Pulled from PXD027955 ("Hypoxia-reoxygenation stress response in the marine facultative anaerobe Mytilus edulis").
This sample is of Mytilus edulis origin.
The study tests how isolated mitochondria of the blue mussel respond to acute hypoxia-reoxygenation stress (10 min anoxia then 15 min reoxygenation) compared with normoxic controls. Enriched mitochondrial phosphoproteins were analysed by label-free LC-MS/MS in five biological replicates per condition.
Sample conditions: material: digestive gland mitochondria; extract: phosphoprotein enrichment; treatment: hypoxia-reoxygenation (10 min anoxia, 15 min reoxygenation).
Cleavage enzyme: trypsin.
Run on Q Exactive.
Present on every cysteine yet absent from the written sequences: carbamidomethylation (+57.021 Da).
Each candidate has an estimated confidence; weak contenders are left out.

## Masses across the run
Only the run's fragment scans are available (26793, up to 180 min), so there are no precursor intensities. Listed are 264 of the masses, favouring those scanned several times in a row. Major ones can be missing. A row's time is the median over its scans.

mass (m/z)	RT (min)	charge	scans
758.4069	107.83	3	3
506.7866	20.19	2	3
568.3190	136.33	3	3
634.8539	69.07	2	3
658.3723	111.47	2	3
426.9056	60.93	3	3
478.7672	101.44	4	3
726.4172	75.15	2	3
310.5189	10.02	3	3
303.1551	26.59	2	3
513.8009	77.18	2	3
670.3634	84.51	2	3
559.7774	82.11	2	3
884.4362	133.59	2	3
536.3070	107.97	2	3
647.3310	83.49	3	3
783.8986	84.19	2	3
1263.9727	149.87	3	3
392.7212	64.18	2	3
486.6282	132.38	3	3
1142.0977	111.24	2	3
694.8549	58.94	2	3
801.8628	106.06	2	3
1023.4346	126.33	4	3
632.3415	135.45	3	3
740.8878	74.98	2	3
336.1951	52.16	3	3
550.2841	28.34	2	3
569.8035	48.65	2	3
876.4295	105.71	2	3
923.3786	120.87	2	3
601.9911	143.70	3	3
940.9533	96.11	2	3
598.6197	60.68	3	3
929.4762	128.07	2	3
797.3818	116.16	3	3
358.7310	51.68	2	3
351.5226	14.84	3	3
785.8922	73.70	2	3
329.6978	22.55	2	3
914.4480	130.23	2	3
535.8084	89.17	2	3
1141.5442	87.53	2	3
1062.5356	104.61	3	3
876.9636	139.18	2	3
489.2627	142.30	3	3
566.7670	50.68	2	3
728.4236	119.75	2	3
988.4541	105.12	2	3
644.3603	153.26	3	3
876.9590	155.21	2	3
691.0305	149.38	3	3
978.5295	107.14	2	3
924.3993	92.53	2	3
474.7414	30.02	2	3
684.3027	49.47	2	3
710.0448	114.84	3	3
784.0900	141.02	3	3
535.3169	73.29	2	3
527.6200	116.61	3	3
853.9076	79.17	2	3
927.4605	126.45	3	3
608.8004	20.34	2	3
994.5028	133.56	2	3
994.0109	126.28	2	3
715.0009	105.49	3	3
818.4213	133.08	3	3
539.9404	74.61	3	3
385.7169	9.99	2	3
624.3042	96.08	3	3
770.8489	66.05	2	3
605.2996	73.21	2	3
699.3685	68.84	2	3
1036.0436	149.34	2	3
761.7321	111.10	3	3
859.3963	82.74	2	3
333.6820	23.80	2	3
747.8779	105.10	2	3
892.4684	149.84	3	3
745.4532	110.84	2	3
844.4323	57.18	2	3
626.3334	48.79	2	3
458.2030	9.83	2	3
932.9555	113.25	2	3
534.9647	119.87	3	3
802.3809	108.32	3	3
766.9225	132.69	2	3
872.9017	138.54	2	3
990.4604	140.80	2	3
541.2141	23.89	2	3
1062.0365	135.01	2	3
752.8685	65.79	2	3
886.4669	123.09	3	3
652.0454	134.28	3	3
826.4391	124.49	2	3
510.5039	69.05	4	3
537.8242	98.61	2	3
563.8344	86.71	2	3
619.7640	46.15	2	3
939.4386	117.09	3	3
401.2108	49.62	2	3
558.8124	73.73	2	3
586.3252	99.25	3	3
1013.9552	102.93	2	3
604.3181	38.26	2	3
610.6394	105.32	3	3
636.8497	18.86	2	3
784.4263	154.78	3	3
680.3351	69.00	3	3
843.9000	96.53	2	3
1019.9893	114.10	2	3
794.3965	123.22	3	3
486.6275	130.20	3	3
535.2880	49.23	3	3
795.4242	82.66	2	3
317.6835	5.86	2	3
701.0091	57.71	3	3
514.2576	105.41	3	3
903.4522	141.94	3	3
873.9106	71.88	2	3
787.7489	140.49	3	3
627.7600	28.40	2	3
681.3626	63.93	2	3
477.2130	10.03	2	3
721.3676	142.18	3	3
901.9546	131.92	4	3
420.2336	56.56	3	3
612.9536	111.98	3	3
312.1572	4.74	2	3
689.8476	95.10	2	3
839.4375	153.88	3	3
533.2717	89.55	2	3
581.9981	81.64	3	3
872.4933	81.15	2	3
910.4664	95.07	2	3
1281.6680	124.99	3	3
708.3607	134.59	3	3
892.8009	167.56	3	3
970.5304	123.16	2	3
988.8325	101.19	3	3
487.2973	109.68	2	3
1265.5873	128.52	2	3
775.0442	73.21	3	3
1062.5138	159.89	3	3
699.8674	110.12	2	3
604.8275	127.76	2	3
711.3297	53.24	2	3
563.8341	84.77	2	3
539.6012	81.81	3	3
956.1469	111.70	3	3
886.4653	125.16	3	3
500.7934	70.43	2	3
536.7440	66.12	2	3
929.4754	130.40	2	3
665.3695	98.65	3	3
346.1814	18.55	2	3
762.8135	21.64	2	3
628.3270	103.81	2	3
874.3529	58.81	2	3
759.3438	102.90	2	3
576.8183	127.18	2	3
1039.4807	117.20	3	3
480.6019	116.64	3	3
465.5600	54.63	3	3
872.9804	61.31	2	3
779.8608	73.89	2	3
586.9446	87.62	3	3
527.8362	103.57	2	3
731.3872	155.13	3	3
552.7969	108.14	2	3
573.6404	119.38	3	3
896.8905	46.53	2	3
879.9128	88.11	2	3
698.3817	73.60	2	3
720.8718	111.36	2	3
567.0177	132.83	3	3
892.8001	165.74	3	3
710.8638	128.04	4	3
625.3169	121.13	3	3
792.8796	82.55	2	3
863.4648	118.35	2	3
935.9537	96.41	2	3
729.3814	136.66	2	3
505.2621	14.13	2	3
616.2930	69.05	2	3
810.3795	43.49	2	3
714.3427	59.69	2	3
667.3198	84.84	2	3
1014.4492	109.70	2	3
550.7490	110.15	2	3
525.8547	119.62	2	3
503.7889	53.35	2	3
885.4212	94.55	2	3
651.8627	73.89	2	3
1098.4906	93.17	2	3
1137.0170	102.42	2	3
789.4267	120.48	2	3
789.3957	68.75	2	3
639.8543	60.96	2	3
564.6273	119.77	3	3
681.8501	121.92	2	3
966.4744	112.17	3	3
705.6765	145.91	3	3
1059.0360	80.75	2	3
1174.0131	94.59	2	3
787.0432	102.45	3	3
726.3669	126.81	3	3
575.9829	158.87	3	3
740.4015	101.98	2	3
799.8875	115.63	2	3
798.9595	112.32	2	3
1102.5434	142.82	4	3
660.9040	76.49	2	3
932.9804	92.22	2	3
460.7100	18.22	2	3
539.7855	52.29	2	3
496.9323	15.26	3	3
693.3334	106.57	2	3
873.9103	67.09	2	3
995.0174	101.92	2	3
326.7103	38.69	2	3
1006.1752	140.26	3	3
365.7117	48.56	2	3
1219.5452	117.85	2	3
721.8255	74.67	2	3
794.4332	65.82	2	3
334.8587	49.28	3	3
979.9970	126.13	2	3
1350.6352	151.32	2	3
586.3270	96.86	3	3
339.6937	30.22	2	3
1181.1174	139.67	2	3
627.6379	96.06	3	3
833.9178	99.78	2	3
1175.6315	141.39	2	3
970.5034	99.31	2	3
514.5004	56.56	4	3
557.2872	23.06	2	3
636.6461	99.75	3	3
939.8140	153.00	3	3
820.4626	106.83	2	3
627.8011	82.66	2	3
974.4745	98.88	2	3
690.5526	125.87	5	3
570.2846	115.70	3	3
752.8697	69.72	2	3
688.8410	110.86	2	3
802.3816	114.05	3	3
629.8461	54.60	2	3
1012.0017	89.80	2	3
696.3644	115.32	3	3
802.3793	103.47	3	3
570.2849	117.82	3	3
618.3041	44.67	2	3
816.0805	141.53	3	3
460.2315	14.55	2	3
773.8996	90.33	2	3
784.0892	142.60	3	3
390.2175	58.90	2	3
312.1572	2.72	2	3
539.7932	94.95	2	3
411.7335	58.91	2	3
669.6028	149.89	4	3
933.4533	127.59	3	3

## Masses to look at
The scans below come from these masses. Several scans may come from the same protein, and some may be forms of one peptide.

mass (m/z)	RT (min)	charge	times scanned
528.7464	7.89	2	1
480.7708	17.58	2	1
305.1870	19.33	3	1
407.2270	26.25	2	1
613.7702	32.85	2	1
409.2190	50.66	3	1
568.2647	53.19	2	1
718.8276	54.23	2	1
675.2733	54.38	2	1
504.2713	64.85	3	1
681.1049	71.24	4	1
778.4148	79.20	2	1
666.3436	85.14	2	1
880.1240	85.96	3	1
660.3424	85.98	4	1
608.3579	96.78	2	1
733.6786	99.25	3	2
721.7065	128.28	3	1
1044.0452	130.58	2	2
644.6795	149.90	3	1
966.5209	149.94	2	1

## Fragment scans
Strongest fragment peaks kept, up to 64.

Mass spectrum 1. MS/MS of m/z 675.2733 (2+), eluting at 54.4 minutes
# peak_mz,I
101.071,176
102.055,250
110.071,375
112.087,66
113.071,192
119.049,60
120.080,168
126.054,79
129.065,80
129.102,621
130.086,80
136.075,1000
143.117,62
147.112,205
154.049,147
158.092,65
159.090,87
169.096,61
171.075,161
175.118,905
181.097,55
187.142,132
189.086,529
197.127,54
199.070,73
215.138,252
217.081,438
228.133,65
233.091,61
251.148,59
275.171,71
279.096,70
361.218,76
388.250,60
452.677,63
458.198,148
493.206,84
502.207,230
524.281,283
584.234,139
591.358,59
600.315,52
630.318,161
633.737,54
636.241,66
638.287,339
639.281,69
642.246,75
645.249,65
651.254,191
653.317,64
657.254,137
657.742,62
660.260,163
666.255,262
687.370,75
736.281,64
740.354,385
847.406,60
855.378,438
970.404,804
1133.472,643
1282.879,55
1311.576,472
Best hit: SEYDDSEYSVR [high]
Fragment ions:
- imm. E, 102.055
- imm. R-NH3, 112.087
- imm. Y, 136.075
- y1-NH3, 158.092
- y1, 175.118
- a2, 189.086
- b2-H2O, 199.070
- b2, 217.081
- internal YD, 279.096
- y3, 361.218
- y4, 524.281
- y5, 653.317
- y6, 740.354
- y7, 855.378
- y8, 970.404
- y9, 1133.472

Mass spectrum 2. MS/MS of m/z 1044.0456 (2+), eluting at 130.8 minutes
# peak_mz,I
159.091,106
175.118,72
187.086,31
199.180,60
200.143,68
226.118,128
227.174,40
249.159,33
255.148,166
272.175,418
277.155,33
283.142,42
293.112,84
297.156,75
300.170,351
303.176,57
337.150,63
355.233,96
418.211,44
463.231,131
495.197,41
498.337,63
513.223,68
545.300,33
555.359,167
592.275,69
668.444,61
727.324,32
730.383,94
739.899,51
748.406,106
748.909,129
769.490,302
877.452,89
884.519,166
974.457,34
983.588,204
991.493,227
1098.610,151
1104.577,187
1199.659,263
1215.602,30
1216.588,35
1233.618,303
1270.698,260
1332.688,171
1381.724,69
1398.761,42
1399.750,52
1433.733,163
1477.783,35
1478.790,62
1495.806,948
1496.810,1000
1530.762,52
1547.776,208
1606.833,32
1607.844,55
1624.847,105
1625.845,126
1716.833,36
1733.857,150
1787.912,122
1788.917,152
Best hit: WLYEPQATDVDTLGPLIR [very high]
Fragment ions:
- imm. W, 159.091
- y1, 175.118
- internal PQ, 226.118
- internal LY-CO, 249.159
- a2, 272.175
- internal LY, 277.155
- internal YE, 293.112
- internal PQA, 297.156
- b2, 300.170
- b3, 463.231
- y4, 498.337
- y5, 555.359
- b4, 592.275
- y6, 668.444
- y14-NH3++, 739.899
- y14++, 748.406
- y14++ 13C, 748.909
- y7, 769.490
- y8, 884.519
- y9, 983.588
- y10, 1098.610
- y11, 1199.659
- y12, 1270.698
- y13-NH3, 1381.724
- y13, 1398.761
- y14-H2O, 1477.783
- y14-NH3, 1478.790
- y14, 1495.806
- y14 13C, 1496.810
- y15-H2O, 1606.833
- y15-H2O 13C, 1607.844
- y15, 1624.847
- y15 13C, 1625.845
- y16, 1787.912
- y16 13C, 1788.917
Likely interfering peptide: LIQWNTVEINFGQLEQR [z=2] - b2 227.174, y2 303.176, b3 355.233, y4 545.300, y6 730.383, y7 877.452, y8 991.493, y9 1104.577, y10 1233.618, y11 1332.688, y12 1433.733, y13 1547.776, y14 1733.857

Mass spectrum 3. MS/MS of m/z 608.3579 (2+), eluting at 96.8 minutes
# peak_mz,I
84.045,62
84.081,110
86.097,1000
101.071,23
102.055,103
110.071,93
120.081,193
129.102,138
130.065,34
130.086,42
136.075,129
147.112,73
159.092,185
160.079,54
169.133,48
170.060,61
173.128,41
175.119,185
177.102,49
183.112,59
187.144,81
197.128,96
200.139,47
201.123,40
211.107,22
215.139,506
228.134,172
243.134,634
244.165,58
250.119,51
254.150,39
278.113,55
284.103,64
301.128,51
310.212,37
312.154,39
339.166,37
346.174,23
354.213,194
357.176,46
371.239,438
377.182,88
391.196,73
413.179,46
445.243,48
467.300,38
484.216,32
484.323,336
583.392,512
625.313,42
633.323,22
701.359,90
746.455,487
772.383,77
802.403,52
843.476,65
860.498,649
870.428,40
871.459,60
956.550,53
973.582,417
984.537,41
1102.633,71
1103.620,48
Best hit: LEINYVIPVR [very high]
Fragment ions:
- imm. E-H2O, 84.045
- imm. L/I, 86.097
- imm. E, 102.055
- imm. Y, 136.075
- internal PV-CO, 169.133
- y1, 175.119
- internal PV, 197.128
- internal IN-CO, 200.139
- a2, 215.139
- internal IN, 228.134
- b2, 243.134
- internal NY-CO, 250.119
- internal NY, 278.113
- internal VIP, 310.212
- internal EIN-H2O, 339.166
- y3-NH3, 354.213
- internal EIN, 357.176
- y3, 371.239
- internal NYV, 377.182
- internal INY, 391.196
- y4-NH3, 467.300
- y4, 484.323
- y5, 583.392
- b5, 633.323
- y6, 746.455
- y7-NH3, 843.476
- y7, 860.498
- y8-NH3, 956.550
- y8, 973.582
- y9, 1102.633

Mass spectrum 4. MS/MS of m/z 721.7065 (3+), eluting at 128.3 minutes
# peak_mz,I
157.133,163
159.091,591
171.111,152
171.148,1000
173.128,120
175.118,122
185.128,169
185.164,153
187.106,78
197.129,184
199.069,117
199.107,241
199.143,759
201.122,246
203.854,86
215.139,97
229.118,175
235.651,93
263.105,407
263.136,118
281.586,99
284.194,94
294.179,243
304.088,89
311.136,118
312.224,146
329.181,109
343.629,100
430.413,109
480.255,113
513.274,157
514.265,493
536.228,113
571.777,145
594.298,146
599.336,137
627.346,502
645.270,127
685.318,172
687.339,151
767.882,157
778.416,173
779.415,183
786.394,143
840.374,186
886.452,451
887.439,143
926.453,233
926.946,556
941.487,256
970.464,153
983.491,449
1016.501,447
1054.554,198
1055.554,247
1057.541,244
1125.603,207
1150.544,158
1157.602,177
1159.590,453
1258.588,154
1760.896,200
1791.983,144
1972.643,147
Best hit: VVIAMDGSQHALYALNWFK [very high]
Fragment ions:
- imm. W, 159.091
- a2, 171.148
- b2, 199.143
- internal VIA, 284.194
- y2, 294.179
- b3, 312.224
- y3, 480.255
- y4, 594.298
- y11-NH3++, 687.339
- y13++, 767.882
- y6, 778.416
- y16++, 926.453
- b17-NH3++, 926.946
- y7, 941.487
- y8, 1054.554
- y8 13C, 1055.554
- y9, 1125.603

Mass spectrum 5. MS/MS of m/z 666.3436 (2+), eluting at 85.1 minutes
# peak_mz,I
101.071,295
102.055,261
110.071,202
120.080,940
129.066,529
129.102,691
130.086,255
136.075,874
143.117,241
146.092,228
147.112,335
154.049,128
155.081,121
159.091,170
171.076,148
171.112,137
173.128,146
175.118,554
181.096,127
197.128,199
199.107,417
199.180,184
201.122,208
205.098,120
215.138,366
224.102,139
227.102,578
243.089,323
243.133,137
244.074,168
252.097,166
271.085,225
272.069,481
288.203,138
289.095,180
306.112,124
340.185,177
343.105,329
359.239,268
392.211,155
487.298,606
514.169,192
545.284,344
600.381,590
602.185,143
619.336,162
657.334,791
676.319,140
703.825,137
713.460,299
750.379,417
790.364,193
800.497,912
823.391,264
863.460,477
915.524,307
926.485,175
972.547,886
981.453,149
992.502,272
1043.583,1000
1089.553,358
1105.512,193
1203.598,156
Best hit: QCAGDSLIQALR [very high]
Fragment ions:
- a1, 101.071
- internal AG, 129.066
- internal SL-CO, 173.128
- y1, 175.118
- internal SL, 201.122
- b2-H2O, 271.085
- b2-NH3, 272.069
- y2, 288.203
- b2, 289.095
- b3-NH3, 343.105
- y3, 359.239
- y4, 487.298
- b5-H2O, 514.169
- y5, 600.381
- b6-NH3, 602.185
- precursor-H2O++, 657.334
- y6, 713.460
- y7, 800.497
- y8, 915.524
- y9, 972.547
- y10, 1043.583

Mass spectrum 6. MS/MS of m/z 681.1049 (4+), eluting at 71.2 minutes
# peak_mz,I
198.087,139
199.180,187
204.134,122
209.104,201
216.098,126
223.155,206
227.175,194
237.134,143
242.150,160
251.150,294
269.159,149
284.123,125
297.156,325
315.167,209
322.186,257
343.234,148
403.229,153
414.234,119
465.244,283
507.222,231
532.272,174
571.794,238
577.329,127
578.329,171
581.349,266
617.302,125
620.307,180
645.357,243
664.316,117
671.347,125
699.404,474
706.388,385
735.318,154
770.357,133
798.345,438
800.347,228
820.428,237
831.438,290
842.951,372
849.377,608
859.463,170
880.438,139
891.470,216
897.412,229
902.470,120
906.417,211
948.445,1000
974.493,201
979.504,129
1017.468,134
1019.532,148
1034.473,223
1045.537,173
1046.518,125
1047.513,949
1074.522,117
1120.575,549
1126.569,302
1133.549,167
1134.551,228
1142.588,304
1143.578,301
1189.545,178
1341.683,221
Best hit: HLVDLQMEGEVKPSESKNPGEGIVK via the M+1 peak [high]
Fragment ions:
- a2, 223.155
- b2, 251.150
- internal PGE, 284.123
- internal GEVK, 414.234
- b4, 465.244
- b5, 578.329
- b11-H2O++, 617.302
- y13++, 671.347
- y7, 699.404
- b6, 706.388

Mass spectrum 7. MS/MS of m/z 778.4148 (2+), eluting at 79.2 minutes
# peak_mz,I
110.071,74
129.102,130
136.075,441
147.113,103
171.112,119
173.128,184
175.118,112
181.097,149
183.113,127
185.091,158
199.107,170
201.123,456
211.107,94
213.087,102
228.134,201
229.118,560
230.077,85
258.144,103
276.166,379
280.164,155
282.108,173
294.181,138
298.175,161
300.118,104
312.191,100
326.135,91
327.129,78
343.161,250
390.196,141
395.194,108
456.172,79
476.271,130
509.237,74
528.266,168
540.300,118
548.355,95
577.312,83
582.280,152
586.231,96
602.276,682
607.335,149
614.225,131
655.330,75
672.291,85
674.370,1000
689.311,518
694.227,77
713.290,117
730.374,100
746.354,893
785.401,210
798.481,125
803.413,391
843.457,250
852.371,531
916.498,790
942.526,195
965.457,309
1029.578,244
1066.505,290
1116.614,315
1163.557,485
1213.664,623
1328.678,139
Best hit: LNDPSIIEPTSIEK [very high]
Fragment ions:
- y1-H2O, 129.102
- y1, 147.113
- b2-NH3, 211.107
- b2, 228.134
- y2-H2O, 258.144
- internal PSI-H2O, 280.164
- internal DPS-H2O, 282.108
- internal PSI, 298.175
- internal DPS, 300.118
- b3-NH3, 326.135
- internal NDP, 327.129
- b3, 343.161
- y4, 476.271
- b5-H2O, 509.237
- internal PTSIE, 528.266
- internal PSIIE, 540.300
- y11++, 607.335
- y6, 674.370
- y7-H2O, 785.401
- y7, 803.413
- y8, 916.498
- y9, 1029.578
- y10, 1116.614
- y11, 1213.664

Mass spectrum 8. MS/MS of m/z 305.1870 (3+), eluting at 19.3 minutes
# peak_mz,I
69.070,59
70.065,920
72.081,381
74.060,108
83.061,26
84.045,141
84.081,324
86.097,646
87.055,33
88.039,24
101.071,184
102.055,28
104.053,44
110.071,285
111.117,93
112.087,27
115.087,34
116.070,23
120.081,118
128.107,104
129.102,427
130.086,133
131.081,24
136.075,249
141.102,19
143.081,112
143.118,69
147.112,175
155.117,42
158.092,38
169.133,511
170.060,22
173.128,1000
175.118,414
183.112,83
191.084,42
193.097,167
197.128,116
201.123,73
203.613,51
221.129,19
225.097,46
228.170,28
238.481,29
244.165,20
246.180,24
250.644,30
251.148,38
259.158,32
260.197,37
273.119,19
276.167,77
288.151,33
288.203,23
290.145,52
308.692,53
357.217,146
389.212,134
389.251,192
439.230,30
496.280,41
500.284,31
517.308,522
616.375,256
Best hit: TVPVKVDR [very high]
Fragment ions:
- imm. P, 70.065
- imm. V, 72.081
- a1, 74.060
- imm. K-NH3, 84.081
- imm. D, 88.039
- imm. R-NH3, 112.087
- y1-NH3, 158.092
- internal VP-CO, 169.133
- a2, 173.128
- y1, 175.118
- b2-H2O, 183.112
- internal VP, 197.128
- b2, 201.123
- internal VK, 228.170
- y6+++, 238.481
- y4-NH3++, 250.644
- y4++, 259.158
- y2-NH3, 273.119
- y2, 290.145
- y5++, 308.692
- y6++, 357.217
- y3, 389.212
- y4-NH3, 500.284
- y4, 517.308
- y5, 616.375

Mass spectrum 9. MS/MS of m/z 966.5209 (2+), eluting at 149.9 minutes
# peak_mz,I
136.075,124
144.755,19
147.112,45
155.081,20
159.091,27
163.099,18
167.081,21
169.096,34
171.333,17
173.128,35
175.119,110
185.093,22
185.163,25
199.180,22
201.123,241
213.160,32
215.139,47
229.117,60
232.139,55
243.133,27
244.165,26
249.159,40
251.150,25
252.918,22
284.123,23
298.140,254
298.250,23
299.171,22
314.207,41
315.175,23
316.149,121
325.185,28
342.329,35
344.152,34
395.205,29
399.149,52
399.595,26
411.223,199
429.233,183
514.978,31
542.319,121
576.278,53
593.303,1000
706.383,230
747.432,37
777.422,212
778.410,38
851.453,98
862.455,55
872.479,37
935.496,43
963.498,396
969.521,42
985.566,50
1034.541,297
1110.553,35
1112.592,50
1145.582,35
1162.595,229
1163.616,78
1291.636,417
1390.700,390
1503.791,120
Best hit: DISLLVEQAWAIPTYGR [high]
Fragment ions:
- imm. Y, 136.075
- imm. W, 159.091
- y1, 175.119
- internal LV-CO, 185.163
- a2, 201.123
- internal LV, 213.160
- b2, 229.117
- y2, 232.139
- b3-H2O, 298.140
- internal ISL, 314.207
- b3, 316.149
- y3, 395.205
- b4-H2O, 411.223
- b4, 429.233
- b5, 542.319
- y5-NH3, 576.278
- y5, 593.303
- y6, 706.383
- y7, 777.422
- y8, 963.498
- b9, 969.521
- y9, 1034.541
- y10-NH3, 1145.582
- y10, 1162.595
- y11, 1291.636
- y12, 1390.700
- y13, 1503.791

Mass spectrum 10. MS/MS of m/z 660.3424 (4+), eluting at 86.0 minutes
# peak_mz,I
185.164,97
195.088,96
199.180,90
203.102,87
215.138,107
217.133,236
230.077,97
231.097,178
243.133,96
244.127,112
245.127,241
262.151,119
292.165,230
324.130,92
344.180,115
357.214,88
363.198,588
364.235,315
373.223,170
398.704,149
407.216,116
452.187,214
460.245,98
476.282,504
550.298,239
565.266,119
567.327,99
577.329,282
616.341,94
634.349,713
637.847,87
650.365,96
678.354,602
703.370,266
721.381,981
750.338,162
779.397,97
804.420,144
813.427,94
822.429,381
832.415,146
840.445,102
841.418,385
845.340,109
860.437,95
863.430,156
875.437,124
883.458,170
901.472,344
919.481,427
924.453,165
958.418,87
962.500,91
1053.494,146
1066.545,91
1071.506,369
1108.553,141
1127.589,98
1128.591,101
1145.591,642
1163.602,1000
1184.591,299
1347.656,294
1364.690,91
Best hit: ILHGEQYTELYKPFPTSGTLTSR [very high]
Fragment ions:
- internal HG, 195.088
- a2, 199.180
- internal TE-CO, 203.102
- internal TL, 215.138
- internal PF-CO, 217.133
- internal TE, 231.097
- internal EL, 243.133
- internal PF, 245.127
- y2, 262.151
- internal YK, 292.165
- internal HGE, 324.130
- internal TEL, 344.180
- y3, 363.198
- b3, 364.235
- internal KPF, 373.223
- internal HGEQ, 452.187
- y9++, 460.245
- y4, 476.282
- b5, 550.298
- y5, 577.329
- y6-H2O, 616.341
- y6, 634.349
- a6, 650.365
- b6, 678.354
- y7-H2O, 703.370
- y7, 721.381
- y8-H2O, 804.420
- a7, 813.427
- y8, 822.429
- b7, 841.418
- b14++, 860.437
- y9-H2O, 901.472
- y9, 919.481
- b8-H2O, 924.453
- b9-H2O, 1053.494
- y10, 1066.545
- b9, 1071.506
- y11-H2O, 1145.591
- y11, 1163.602
- b10, 1184.591
- b11, 1347.656

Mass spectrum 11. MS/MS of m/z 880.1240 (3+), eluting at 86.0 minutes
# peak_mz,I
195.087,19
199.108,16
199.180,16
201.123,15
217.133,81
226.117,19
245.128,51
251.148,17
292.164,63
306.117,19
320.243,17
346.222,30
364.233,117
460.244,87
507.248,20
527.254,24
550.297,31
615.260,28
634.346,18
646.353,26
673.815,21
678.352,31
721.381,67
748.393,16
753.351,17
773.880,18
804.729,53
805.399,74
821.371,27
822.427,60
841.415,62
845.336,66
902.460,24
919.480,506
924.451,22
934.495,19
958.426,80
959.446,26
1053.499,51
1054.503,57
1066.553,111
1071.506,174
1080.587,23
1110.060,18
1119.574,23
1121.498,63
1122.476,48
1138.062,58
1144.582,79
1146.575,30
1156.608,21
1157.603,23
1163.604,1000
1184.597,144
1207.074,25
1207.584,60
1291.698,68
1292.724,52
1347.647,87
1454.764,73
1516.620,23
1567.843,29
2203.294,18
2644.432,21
The same neutral mass as scan 10, at another charge and at about the same time. Shared peaks include that scan's b11, y6, y7, y8, y9, y9++, y10 and y11.
Best hit: ILHGEQYTELYKPFPTSGTLTSR [very high]
Fragment ions:
- internal HG, 195.087
- internal PT, 199.108
- a2, 199.180
- internal PF-CO, 217.133
- internal PF, 245.128
- internal LH, 251.148
- internal YK, 292.164
- b3-H2O, 346.222
- b3, 364.233
- y9++, 460.244
- b9-H2O++, 527.254
- b5, 550.297
- y6, 634.346
- y12++, 646.353
- b6, 678.352
- y7, 721.381
- y21+++, 804.729
- y8-NH3, 805.399
- y8, 822.427
- b7, 841.415
- y9-NH3, 902.460
- y9, 919.480
- b8-H2O, 924.451
- b9-H2O, 1053.499
- b9-H2O 13C, 1054.503
- y10, 1066.553
- b9, 1071.506
- y20++, 1138.062
- y11-NH3, 1146.575
- y11, 1163.604
- b10, 1184.597
- y12, 1291.698
- b11, 1347.647
- y13, 1454.764
- y14, 1567.843

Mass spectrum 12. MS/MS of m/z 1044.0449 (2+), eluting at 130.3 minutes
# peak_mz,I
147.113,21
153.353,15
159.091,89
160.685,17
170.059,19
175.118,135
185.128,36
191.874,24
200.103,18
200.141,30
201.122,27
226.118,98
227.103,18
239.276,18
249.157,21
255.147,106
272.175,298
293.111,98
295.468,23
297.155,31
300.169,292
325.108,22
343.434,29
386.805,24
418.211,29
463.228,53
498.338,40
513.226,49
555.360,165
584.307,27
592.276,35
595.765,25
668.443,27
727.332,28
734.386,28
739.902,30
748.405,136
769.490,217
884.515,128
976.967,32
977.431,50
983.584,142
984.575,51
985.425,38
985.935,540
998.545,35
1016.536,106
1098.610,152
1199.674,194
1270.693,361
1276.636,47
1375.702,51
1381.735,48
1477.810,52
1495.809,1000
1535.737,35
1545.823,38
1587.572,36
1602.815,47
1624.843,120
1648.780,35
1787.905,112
Same precursor as scan 2. Recurring here: that scan's y8, y9, y10, y12, y14, y14++, y15 and y16.
Best hit: WLYEPQATDVDTLGPLIR [very high]
Fragment ions:
- imm. W, 159.091
- y1, 175.118
- internal QA, 200.103
- internal PQ, 226.118
- internal EP, 227.103
- a2, 272.175
- internal YE, 293.111
- internal PQA, 297.155
- b2, 300.169
- b3, 463.228
- y4, 498.338
- internal PQATD, 513.226
- y5, 555.360
- b4, 592.276
- y6, 668.443
- y14++, 748.405
- y7, 769.490
- y8, 884.515
- y9, 983.584
- y10, 1098.610
- y12, 1270.693
- y13-NH3, 1381.735
- y14, 1495.809
- y15, 1624.843
- y16, 1787.905

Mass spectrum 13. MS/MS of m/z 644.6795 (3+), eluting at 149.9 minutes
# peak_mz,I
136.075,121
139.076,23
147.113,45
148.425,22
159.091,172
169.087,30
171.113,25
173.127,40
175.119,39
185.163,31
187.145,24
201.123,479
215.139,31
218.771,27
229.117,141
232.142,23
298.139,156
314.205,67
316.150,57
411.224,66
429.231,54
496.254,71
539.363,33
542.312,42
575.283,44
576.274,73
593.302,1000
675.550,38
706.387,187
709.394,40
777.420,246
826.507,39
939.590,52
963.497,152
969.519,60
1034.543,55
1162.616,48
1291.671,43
The same neutral mass as scan 9, at another charge and at about the same time. Recurring here: that scan's y1, y2, y5, y6, y7, y8, y9 and y10.
Best hit: DISLLVEQAWAIPTYGR [very high]
Fragment ions:
- imm. Y, 136.075
- imm. W, 159.091
- y1, 175.119
- a2, 201.123
- b2, 229.117
- y2, 232.142
- b3-H2O, 298.139
- internal ISL, 314.205
- b3, 316.150
- b4-H2O, 411.224
- b4, 429.231
- y4, 496.254
- b5, 542.312
- y5-H2O, 575.283
- y5-NH3, 576.274
- y5, 593.302
- y6, 706.387
- y7, 777.420
- y8, 963.497
- b9, 969.519
- y9, 1034.543
- y10, 1162.616

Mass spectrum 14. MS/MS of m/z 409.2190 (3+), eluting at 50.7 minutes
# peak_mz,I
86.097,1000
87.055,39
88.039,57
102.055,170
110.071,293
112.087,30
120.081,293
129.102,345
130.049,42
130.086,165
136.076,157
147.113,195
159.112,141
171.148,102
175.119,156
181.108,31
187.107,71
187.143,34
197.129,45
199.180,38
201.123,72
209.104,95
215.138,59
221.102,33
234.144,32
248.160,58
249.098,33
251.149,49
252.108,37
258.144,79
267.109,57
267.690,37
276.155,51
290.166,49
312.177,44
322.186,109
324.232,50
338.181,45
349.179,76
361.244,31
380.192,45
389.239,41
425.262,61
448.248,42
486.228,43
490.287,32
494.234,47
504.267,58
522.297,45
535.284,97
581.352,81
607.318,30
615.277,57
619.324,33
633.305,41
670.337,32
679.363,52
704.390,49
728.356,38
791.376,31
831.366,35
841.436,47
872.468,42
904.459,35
Best hit: LEHNIEELTK [very high]
Fragment ions:
- imm. L/I, 86.097
- imm. N, 87.055
- imm. E, 102.055
- imm. H, 110.071
- y1-H2O, 129.102
- y1-NH3, 130.086
- y1, 147.113
- a2, 215.138
- y2, 248.160
- y3, 361.244
- b3, 380.192
- y4, 490.287
- b4, 494.234
- b5, 607.318
- y5, 619.324

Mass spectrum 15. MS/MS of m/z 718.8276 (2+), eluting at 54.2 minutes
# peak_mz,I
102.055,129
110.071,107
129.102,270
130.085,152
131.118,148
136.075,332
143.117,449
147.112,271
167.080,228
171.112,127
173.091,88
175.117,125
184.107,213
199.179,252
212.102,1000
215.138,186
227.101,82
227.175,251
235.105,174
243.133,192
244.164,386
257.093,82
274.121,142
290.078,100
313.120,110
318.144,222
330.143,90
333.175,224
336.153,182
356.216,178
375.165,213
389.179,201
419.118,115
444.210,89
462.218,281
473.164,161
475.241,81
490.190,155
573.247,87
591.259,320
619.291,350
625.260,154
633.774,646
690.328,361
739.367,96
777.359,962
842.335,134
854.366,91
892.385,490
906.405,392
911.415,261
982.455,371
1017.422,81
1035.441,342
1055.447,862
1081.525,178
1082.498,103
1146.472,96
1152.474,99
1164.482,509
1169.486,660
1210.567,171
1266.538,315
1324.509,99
Best hit: AVPNYDSVEEGEK [very high]
Fragment ions:
- imm. E, 102.055
- y1-H2O, 129.102
- y1-NH3, 130.085
- imm. Y, 136.075
- a2, 143.117
- y1, 147.112
- b2, 171.112
- internal PN-CO, 184.107
- internal PN, 212.102
- y3, 333.175
- internal PNY, 375.165
- y7++, 389.179
- y4-H2O, 444.210
- y4, 462.218
- internal PNYD, 490.190
- y5-H2O, 573.247
- y5, 591.259
- y11-NH3++, 625.260
- y11++, 633.774
- y6, 690.328
- y7, 777.359
- y8, 892.385
- y9, 1055.447
- y10, 1169.486
- y11, 1266.538

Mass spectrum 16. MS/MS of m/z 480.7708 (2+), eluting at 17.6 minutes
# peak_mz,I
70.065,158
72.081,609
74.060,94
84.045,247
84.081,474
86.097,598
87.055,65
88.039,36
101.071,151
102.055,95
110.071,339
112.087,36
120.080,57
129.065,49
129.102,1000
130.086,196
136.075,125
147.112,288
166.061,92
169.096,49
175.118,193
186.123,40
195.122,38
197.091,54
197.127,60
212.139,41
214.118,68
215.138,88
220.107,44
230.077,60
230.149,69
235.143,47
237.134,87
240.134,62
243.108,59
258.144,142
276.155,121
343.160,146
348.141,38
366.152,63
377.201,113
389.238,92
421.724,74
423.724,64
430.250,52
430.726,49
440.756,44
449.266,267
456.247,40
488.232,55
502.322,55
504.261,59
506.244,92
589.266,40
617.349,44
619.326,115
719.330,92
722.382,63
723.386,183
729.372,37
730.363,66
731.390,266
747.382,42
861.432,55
Best hit: TKNDILEK [very high]
Fragment ions:
- a1, 74.060
- imm. E-H2O, 84.045
- imm. K-NH3, 84.081
- imm. L/I, 86.097
- imm. N, 87.055
- imm. D, 88.039
- imm. E, 102.055
- y1-H2O, 129.102
- y1-NH3, 130.086
- y1, 147.112
- b2-H2O, 212.139
- b2, 230.149
- y2-H2O, 258.144
- y2, 276.155
- internal NDI, 343.160
- y3, 389.238
- y7++, 430.250
- internal NDIL, 456.247
- y4, 502.322
- y5, 617.349
- y6, 731.390
Likely interfering peptide: VNQLETEK [z=2] - b2 214.118, y3 377.201, y4 506.244, y5 619.326, y6 747.382, y7 861.432

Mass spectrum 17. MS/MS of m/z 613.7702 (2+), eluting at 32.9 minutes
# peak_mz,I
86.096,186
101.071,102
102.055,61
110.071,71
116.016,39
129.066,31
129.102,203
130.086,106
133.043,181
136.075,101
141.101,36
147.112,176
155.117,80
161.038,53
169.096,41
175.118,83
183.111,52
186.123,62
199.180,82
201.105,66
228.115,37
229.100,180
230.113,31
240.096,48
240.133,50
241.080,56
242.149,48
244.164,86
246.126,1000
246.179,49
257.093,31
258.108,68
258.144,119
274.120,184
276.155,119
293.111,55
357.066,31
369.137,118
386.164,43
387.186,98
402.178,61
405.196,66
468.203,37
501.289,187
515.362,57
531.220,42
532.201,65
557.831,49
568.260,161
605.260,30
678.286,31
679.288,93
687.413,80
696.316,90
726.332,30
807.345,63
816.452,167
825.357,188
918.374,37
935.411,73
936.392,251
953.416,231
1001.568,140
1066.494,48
Best hit: CLQEQYEEK [very high]
Fragment ions:
- imm. L/I, 86.096
- imm. Q, 101.071
- imm. E, 102.055
- y1-H2O, 129.102
- y1-NH3, 130.086
- a1, 133.043
- imm. Y, 136.075
- y1, 147.112
- internal QE-CO, 230.113
- internal QE-H2O, 240.096
- internal LQ, 242.149
- a2, 246.126
- internal QE, 258.108
- y2-H2O, 258.144
- b2, 274.120
- y2, 276.155
- internal YE, 293.111
- internal QEQ, 386.164
- y3-H2O, 387.186
- b3, 402.178
- y3, 405.196
- y7-H2O++, 468.203
- b4, 531.220
- y4, 568.260
- precursor-NH3++, 605.260
- y5-NH3, 679.288
- y5, 696.316
- y6-H2O, 807.345
- y6, 825.357
- y7-H2O, 935.411
- y7-NH3, 936.392
- y7, 953.416
- y8, 1066.494

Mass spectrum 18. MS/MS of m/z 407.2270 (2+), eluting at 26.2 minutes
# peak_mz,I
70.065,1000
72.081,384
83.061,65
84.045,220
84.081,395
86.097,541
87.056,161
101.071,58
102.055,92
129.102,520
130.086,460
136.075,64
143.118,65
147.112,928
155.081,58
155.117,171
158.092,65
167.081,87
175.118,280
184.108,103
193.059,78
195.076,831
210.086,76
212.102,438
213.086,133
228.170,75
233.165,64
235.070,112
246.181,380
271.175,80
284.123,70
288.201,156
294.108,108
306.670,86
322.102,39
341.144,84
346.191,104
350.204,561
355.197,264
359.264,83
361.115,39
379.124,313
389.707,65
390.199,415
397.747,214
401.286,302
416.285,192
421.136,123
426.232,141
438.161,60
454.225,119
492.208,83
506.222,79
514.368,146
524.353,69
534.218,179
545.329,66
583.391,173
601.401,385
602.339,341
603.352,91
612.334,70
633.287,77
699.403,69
Best hit: NPGEGIVK [very high]
Fragment ions:
- imm. P, 70.065
- imm. V, 72.081
- imm. E-H2O, 84.045
- imm. K-NH3, 84.081
- imm. L/I, 86.097
- a1, 87.056
- imm. E, 102.055
- y1-H2O, 129.102
- y1-NH3, 130.086
- y1, 147.112
- internal PG, 155.081
- a2, 184.108
- b2-NH3, 195.076
- b2, 212.102
- y2-H2O, 228.170
- y2, 246.181
- internal PGE, 284.123
- internal PGEG, 341.144
- y7++, 350.204
- y3, 359.264
- y4, 416.285
- b5-NH3, 438.161
- internal PGEGI, 454.225
- y5, 545.329
- y7, 699.403

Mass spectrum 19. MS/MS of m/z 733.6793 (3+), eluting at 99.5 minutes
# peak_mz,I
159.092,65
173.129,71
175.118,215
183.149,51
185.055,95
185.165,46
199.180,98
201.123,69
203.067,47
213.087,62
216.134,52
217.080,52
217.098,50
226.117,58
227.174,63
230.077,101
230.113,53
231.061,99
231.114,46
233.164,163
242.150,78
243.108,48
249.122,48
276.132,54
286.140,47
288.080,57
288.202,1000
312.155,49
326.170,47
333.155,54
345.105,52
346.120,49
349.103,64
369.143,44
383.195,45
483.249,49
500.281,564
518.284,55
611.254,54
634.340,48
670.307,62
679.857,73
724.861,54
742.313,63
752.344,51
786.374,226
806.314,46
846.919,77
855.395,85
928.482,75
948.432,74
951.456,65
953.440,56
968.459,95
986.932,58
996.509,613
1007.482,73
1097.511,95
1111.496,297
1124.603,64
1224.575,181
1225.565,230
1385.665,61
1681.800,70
Best hit: DDGGYGFQFSKPINGDPDIR via the M+1 peak [very high]
Fragment ions:
- y1, 175.118
- a2, 203.067
- internal DP, 213.087
- internal SK, 216.134
- internal DGG, 230.077
- b2, 231.061
- internal FQ, 276.132
- b3, 288.080
- y2, 288.202
- internal PDI, 326.170
- internal GFQ, 333.155
- b4, 345.105
- y4, 500.281
- y12++, 679.857
- y7, 786.374
- y9, 996.509
- y10, 1124.603

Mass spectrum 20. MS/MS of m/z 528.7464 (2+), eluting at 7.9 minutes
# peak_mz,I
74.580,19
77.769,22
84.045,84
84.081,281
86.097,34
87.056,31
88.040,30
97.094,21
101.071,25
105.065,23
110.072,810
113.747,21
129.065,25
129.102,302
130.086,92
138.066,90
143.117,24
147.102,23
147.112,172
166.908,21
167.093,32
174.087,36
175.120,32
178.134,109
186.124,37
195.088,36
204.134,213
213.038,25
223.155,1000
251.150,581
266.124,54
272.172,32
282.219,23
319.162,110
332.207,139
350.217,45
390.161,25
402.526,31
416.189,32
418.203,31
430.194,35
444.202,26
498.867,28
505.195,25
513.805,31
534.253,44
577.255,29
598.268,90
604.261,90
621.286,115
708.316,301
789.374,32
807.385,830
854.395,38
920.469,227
Best hit: unassigned

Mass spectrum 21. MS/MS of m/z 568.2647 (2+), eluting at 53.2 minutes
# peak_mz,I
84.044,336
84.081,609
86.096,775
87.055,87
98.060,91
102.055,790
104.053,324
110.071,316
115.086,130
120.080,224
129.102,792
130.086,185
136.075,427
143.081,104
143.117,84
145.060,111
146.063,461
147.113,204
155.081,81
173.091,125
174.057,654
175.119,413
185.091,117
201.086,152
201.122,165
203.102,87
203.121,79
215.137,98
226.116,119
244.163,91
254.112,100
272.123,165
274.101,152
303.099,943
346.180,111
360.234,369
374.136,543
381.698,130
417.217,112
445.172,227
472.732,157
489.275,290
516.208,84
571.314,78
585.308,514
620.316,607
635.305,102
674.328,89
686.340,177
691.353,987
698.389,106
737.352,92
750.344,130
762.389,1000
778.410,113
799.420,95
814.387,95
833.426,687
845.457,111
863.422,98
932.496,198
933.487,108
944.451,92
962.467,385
Best hit: [+42.0106]-MEAAAMEGKR [very high]
Fragment ions:
- imm. E-H2O, 84.044
- imm. K-NH3, 84.081
- imm. E, 102.055
- imm. M, 104.053
- internal AA-CO, 115.086
- internal AA, 143.081
- a1, 146.063
- internal EA-CO, 173.091
- b1, 174.057
- y1, 175.119
- internal EA, 201.086
- internal EAA-H2O, 254.112
- internal EAA, 272.123
- b2, 303.099
- y6++, 346.180
- y3, 360.234
- b3, 374.136
- y7++, 381.698
- y8++, 417.217
- b4, 445.172
- y9-H2O++, 472.732
- y4, 489.275
- b5, 516.208
- y5, 620.316
- y6-NH3, 674.328
- y6, 691.353
- y7, 762.389
- y8, 833.426
- y9-H2O, 944.451
- y9, 962.467

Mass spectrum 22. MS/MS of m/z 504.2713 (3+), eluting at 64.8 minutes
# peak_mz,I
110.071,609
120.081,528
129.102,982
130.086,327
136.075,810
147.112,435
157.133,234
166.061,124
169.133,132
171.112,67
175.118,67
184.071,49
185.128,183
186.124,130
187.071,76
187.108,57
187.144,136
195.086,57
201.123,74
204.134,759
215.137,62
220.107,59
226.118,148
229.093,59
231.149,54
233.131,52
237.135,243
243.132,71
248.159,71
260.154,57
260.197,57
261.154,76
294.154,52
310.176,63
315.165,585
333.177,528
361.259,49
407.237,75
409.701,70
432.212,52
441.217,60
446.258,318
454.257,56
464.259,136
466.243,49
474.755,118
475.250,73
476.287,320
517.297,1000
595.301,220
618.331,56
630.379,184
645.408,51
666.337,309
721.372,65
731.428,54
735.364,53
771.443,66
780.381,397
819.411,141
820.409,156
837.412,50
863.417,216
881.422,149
Best hit: LGVHGMANTLAIEGK [very high]
Fragment ions:
- imm. H, 110.071
- y1-H2O, 129.102
- y1-NH3, 130.086
- y1, 147.112
- internal LA-CO, 157.133
- b2, 171.112
- internal LA, 185.128
- y2-H2O, 186.124
- internal EG, 187.071
- y2-NH3, 187.108
- internal TL-CO, 187.144
- internal HG, 195.086
- y2, 204.134
- internal TL, 215.137
- internal VH, 237.135
- internal IE, 243.132
- internal GVH, 294.154
- y3-H2O, 315.165
- y3, 333.177
- b4, 407.237
- b9-H2O++, 432.212
- b9++, 441.217
- y4, 446.258
- b5, 464.259
- y5, 517.297
- b6, 595.301
- y6, 630.379
- b7, 666.337
- y7, 731.428
- b8, 780.381
- b9-H2O, 863.417
- b9, 881.422

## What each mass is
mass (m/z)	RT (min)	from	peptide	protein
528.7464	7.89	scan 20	unknown	-
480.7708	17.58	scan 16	TKNDILEK	SAM50 (A0A8S3STP7)
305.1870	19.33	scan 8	TVPVKVDR	SAM50 (A0A8S3STP7)
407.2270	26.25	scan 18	NPGEGIVK	UspA domain-containing protein (A0A8S3R098)
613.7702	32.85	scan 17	CLQEQYEEK	1-phosphatidylinositol 4,5-bisphosphate phosphodiesterase (A0A8S3SHQ6)
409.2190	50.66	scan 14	LEHNIEELTK	SNX7_30 (A0A8S3Q476)
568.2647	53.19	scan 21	[+42.0106]-MEAAAMEGKR	a variant or close relative of UspA domain-containing protein (A0A8S3R098)
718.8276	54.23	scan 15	AVPNYDSVEEGEK	Peroxisomal multifunctional enzyme type 2 (A0A8S3VDI8)
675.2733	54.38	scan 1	SEYDDSEYSVR	SNX7_30 (A0A8S3Q476)
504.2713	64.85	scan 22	LGVHGMANTLAIEGK	Peroxisomal multifunctional enzyme type 2 (A0A8S3VDI8)
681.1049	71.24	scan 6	HLVDLQMEGEVKPSESKNPGEGIVK via the M+1 peak	UspA domain-containing protein (A0A8S3R098)
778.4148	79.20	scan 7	LNDPSIIEPTSIEK	1-phosphatidylinositol 4,5-bisphosphate phosphodiesterase (A0A8S3SHQ6)
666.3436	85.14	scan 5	QCAGDSLIQALR	ADP-ribosyl cyclase/cyclic ADP-ribose hydrolase (A0A8S3QEN3)
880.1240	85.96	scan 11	ILHGEQYTELYKPFPTSGTLTSR	Peroxisomal multifunctional enzyme type 2 (A0A8S3VDI8)
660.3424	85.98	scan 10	ILHGEQYTELYKPFPTSGTLTSR	Peroxisomal multifunctional enzyme type 2 (A0A8S3VDI8)
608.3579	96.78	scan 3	LEINYVIPVR	SAM50 (A0A8S3STP7)
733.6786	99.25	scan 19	DDGGYGFQFSKPINGDPDIR via the M+1 peak	SAM50 (A0A8S3STP7)
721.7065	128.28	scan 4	VVIAMDGSQHALYALNWFK	UspA domain-containing protein (A0A8S3R098)
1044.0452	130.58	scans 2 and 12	WLYEPQATDVDTLGPLIR	UspA domain-containing protein (A0A8S3R098)
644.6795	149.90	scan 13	DISLLVEQAWAIPTYGR	ADP-ribosyl cyclase/cyclic ADP-ribose hydrolase (A0A8S3QEN3)
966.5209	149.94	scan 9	DISLLVEQAWAIPTYGR	ADP-ribosyl cyclase/cyclic ADP-ribose hydrolase (A0A8S3QEN3)

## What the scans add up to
- Scans 1 and 14: 2 peptides of SNX7_30 (MEDL_6397, A0A8S3Q476). These scans cover residues 110-120 and 333-342 of its 424 residues.
- Scans 2, 4, 6, 12, 18 and 21: 5 peptides of UspA domain-containing protein (MEDL_14605, A0A8S3R098) or of its close relatives.
- Scans 3, 8, 16 and 19: 4 peptides of SAM50 (MEDL_36870, A0A8S3STP7). These scans cover residues 37-44, 53-60, 167-186 and 439-448 of its 468 residues.
- Scans 5, 9 and 13: 2 peptides of ADP-ribosyl cyclase/cyclic ADP-ribose hydrolase (MEDL_7512, A0A8S3QEN3). These scans cover residues 147-175 of its 799 residues.
- Scans 7 and 17: 2 peptides of 1-phosphatidylinositol 4,5-bisphosphate phosphodiesterase (MEDL_34141, A0A8S3SHQ6). These scans cover residues 931-944 and 1180-1188 of its 1210 residues.
- Scans 10, 11, 15 and 22: 3 peptides of Peroxisomal multifunctional enzyme type 2 (MEDL_66779, A0A8S3VDI8). These scans cover residues 69-81, 169-183 and 395-417 of its 700 residues.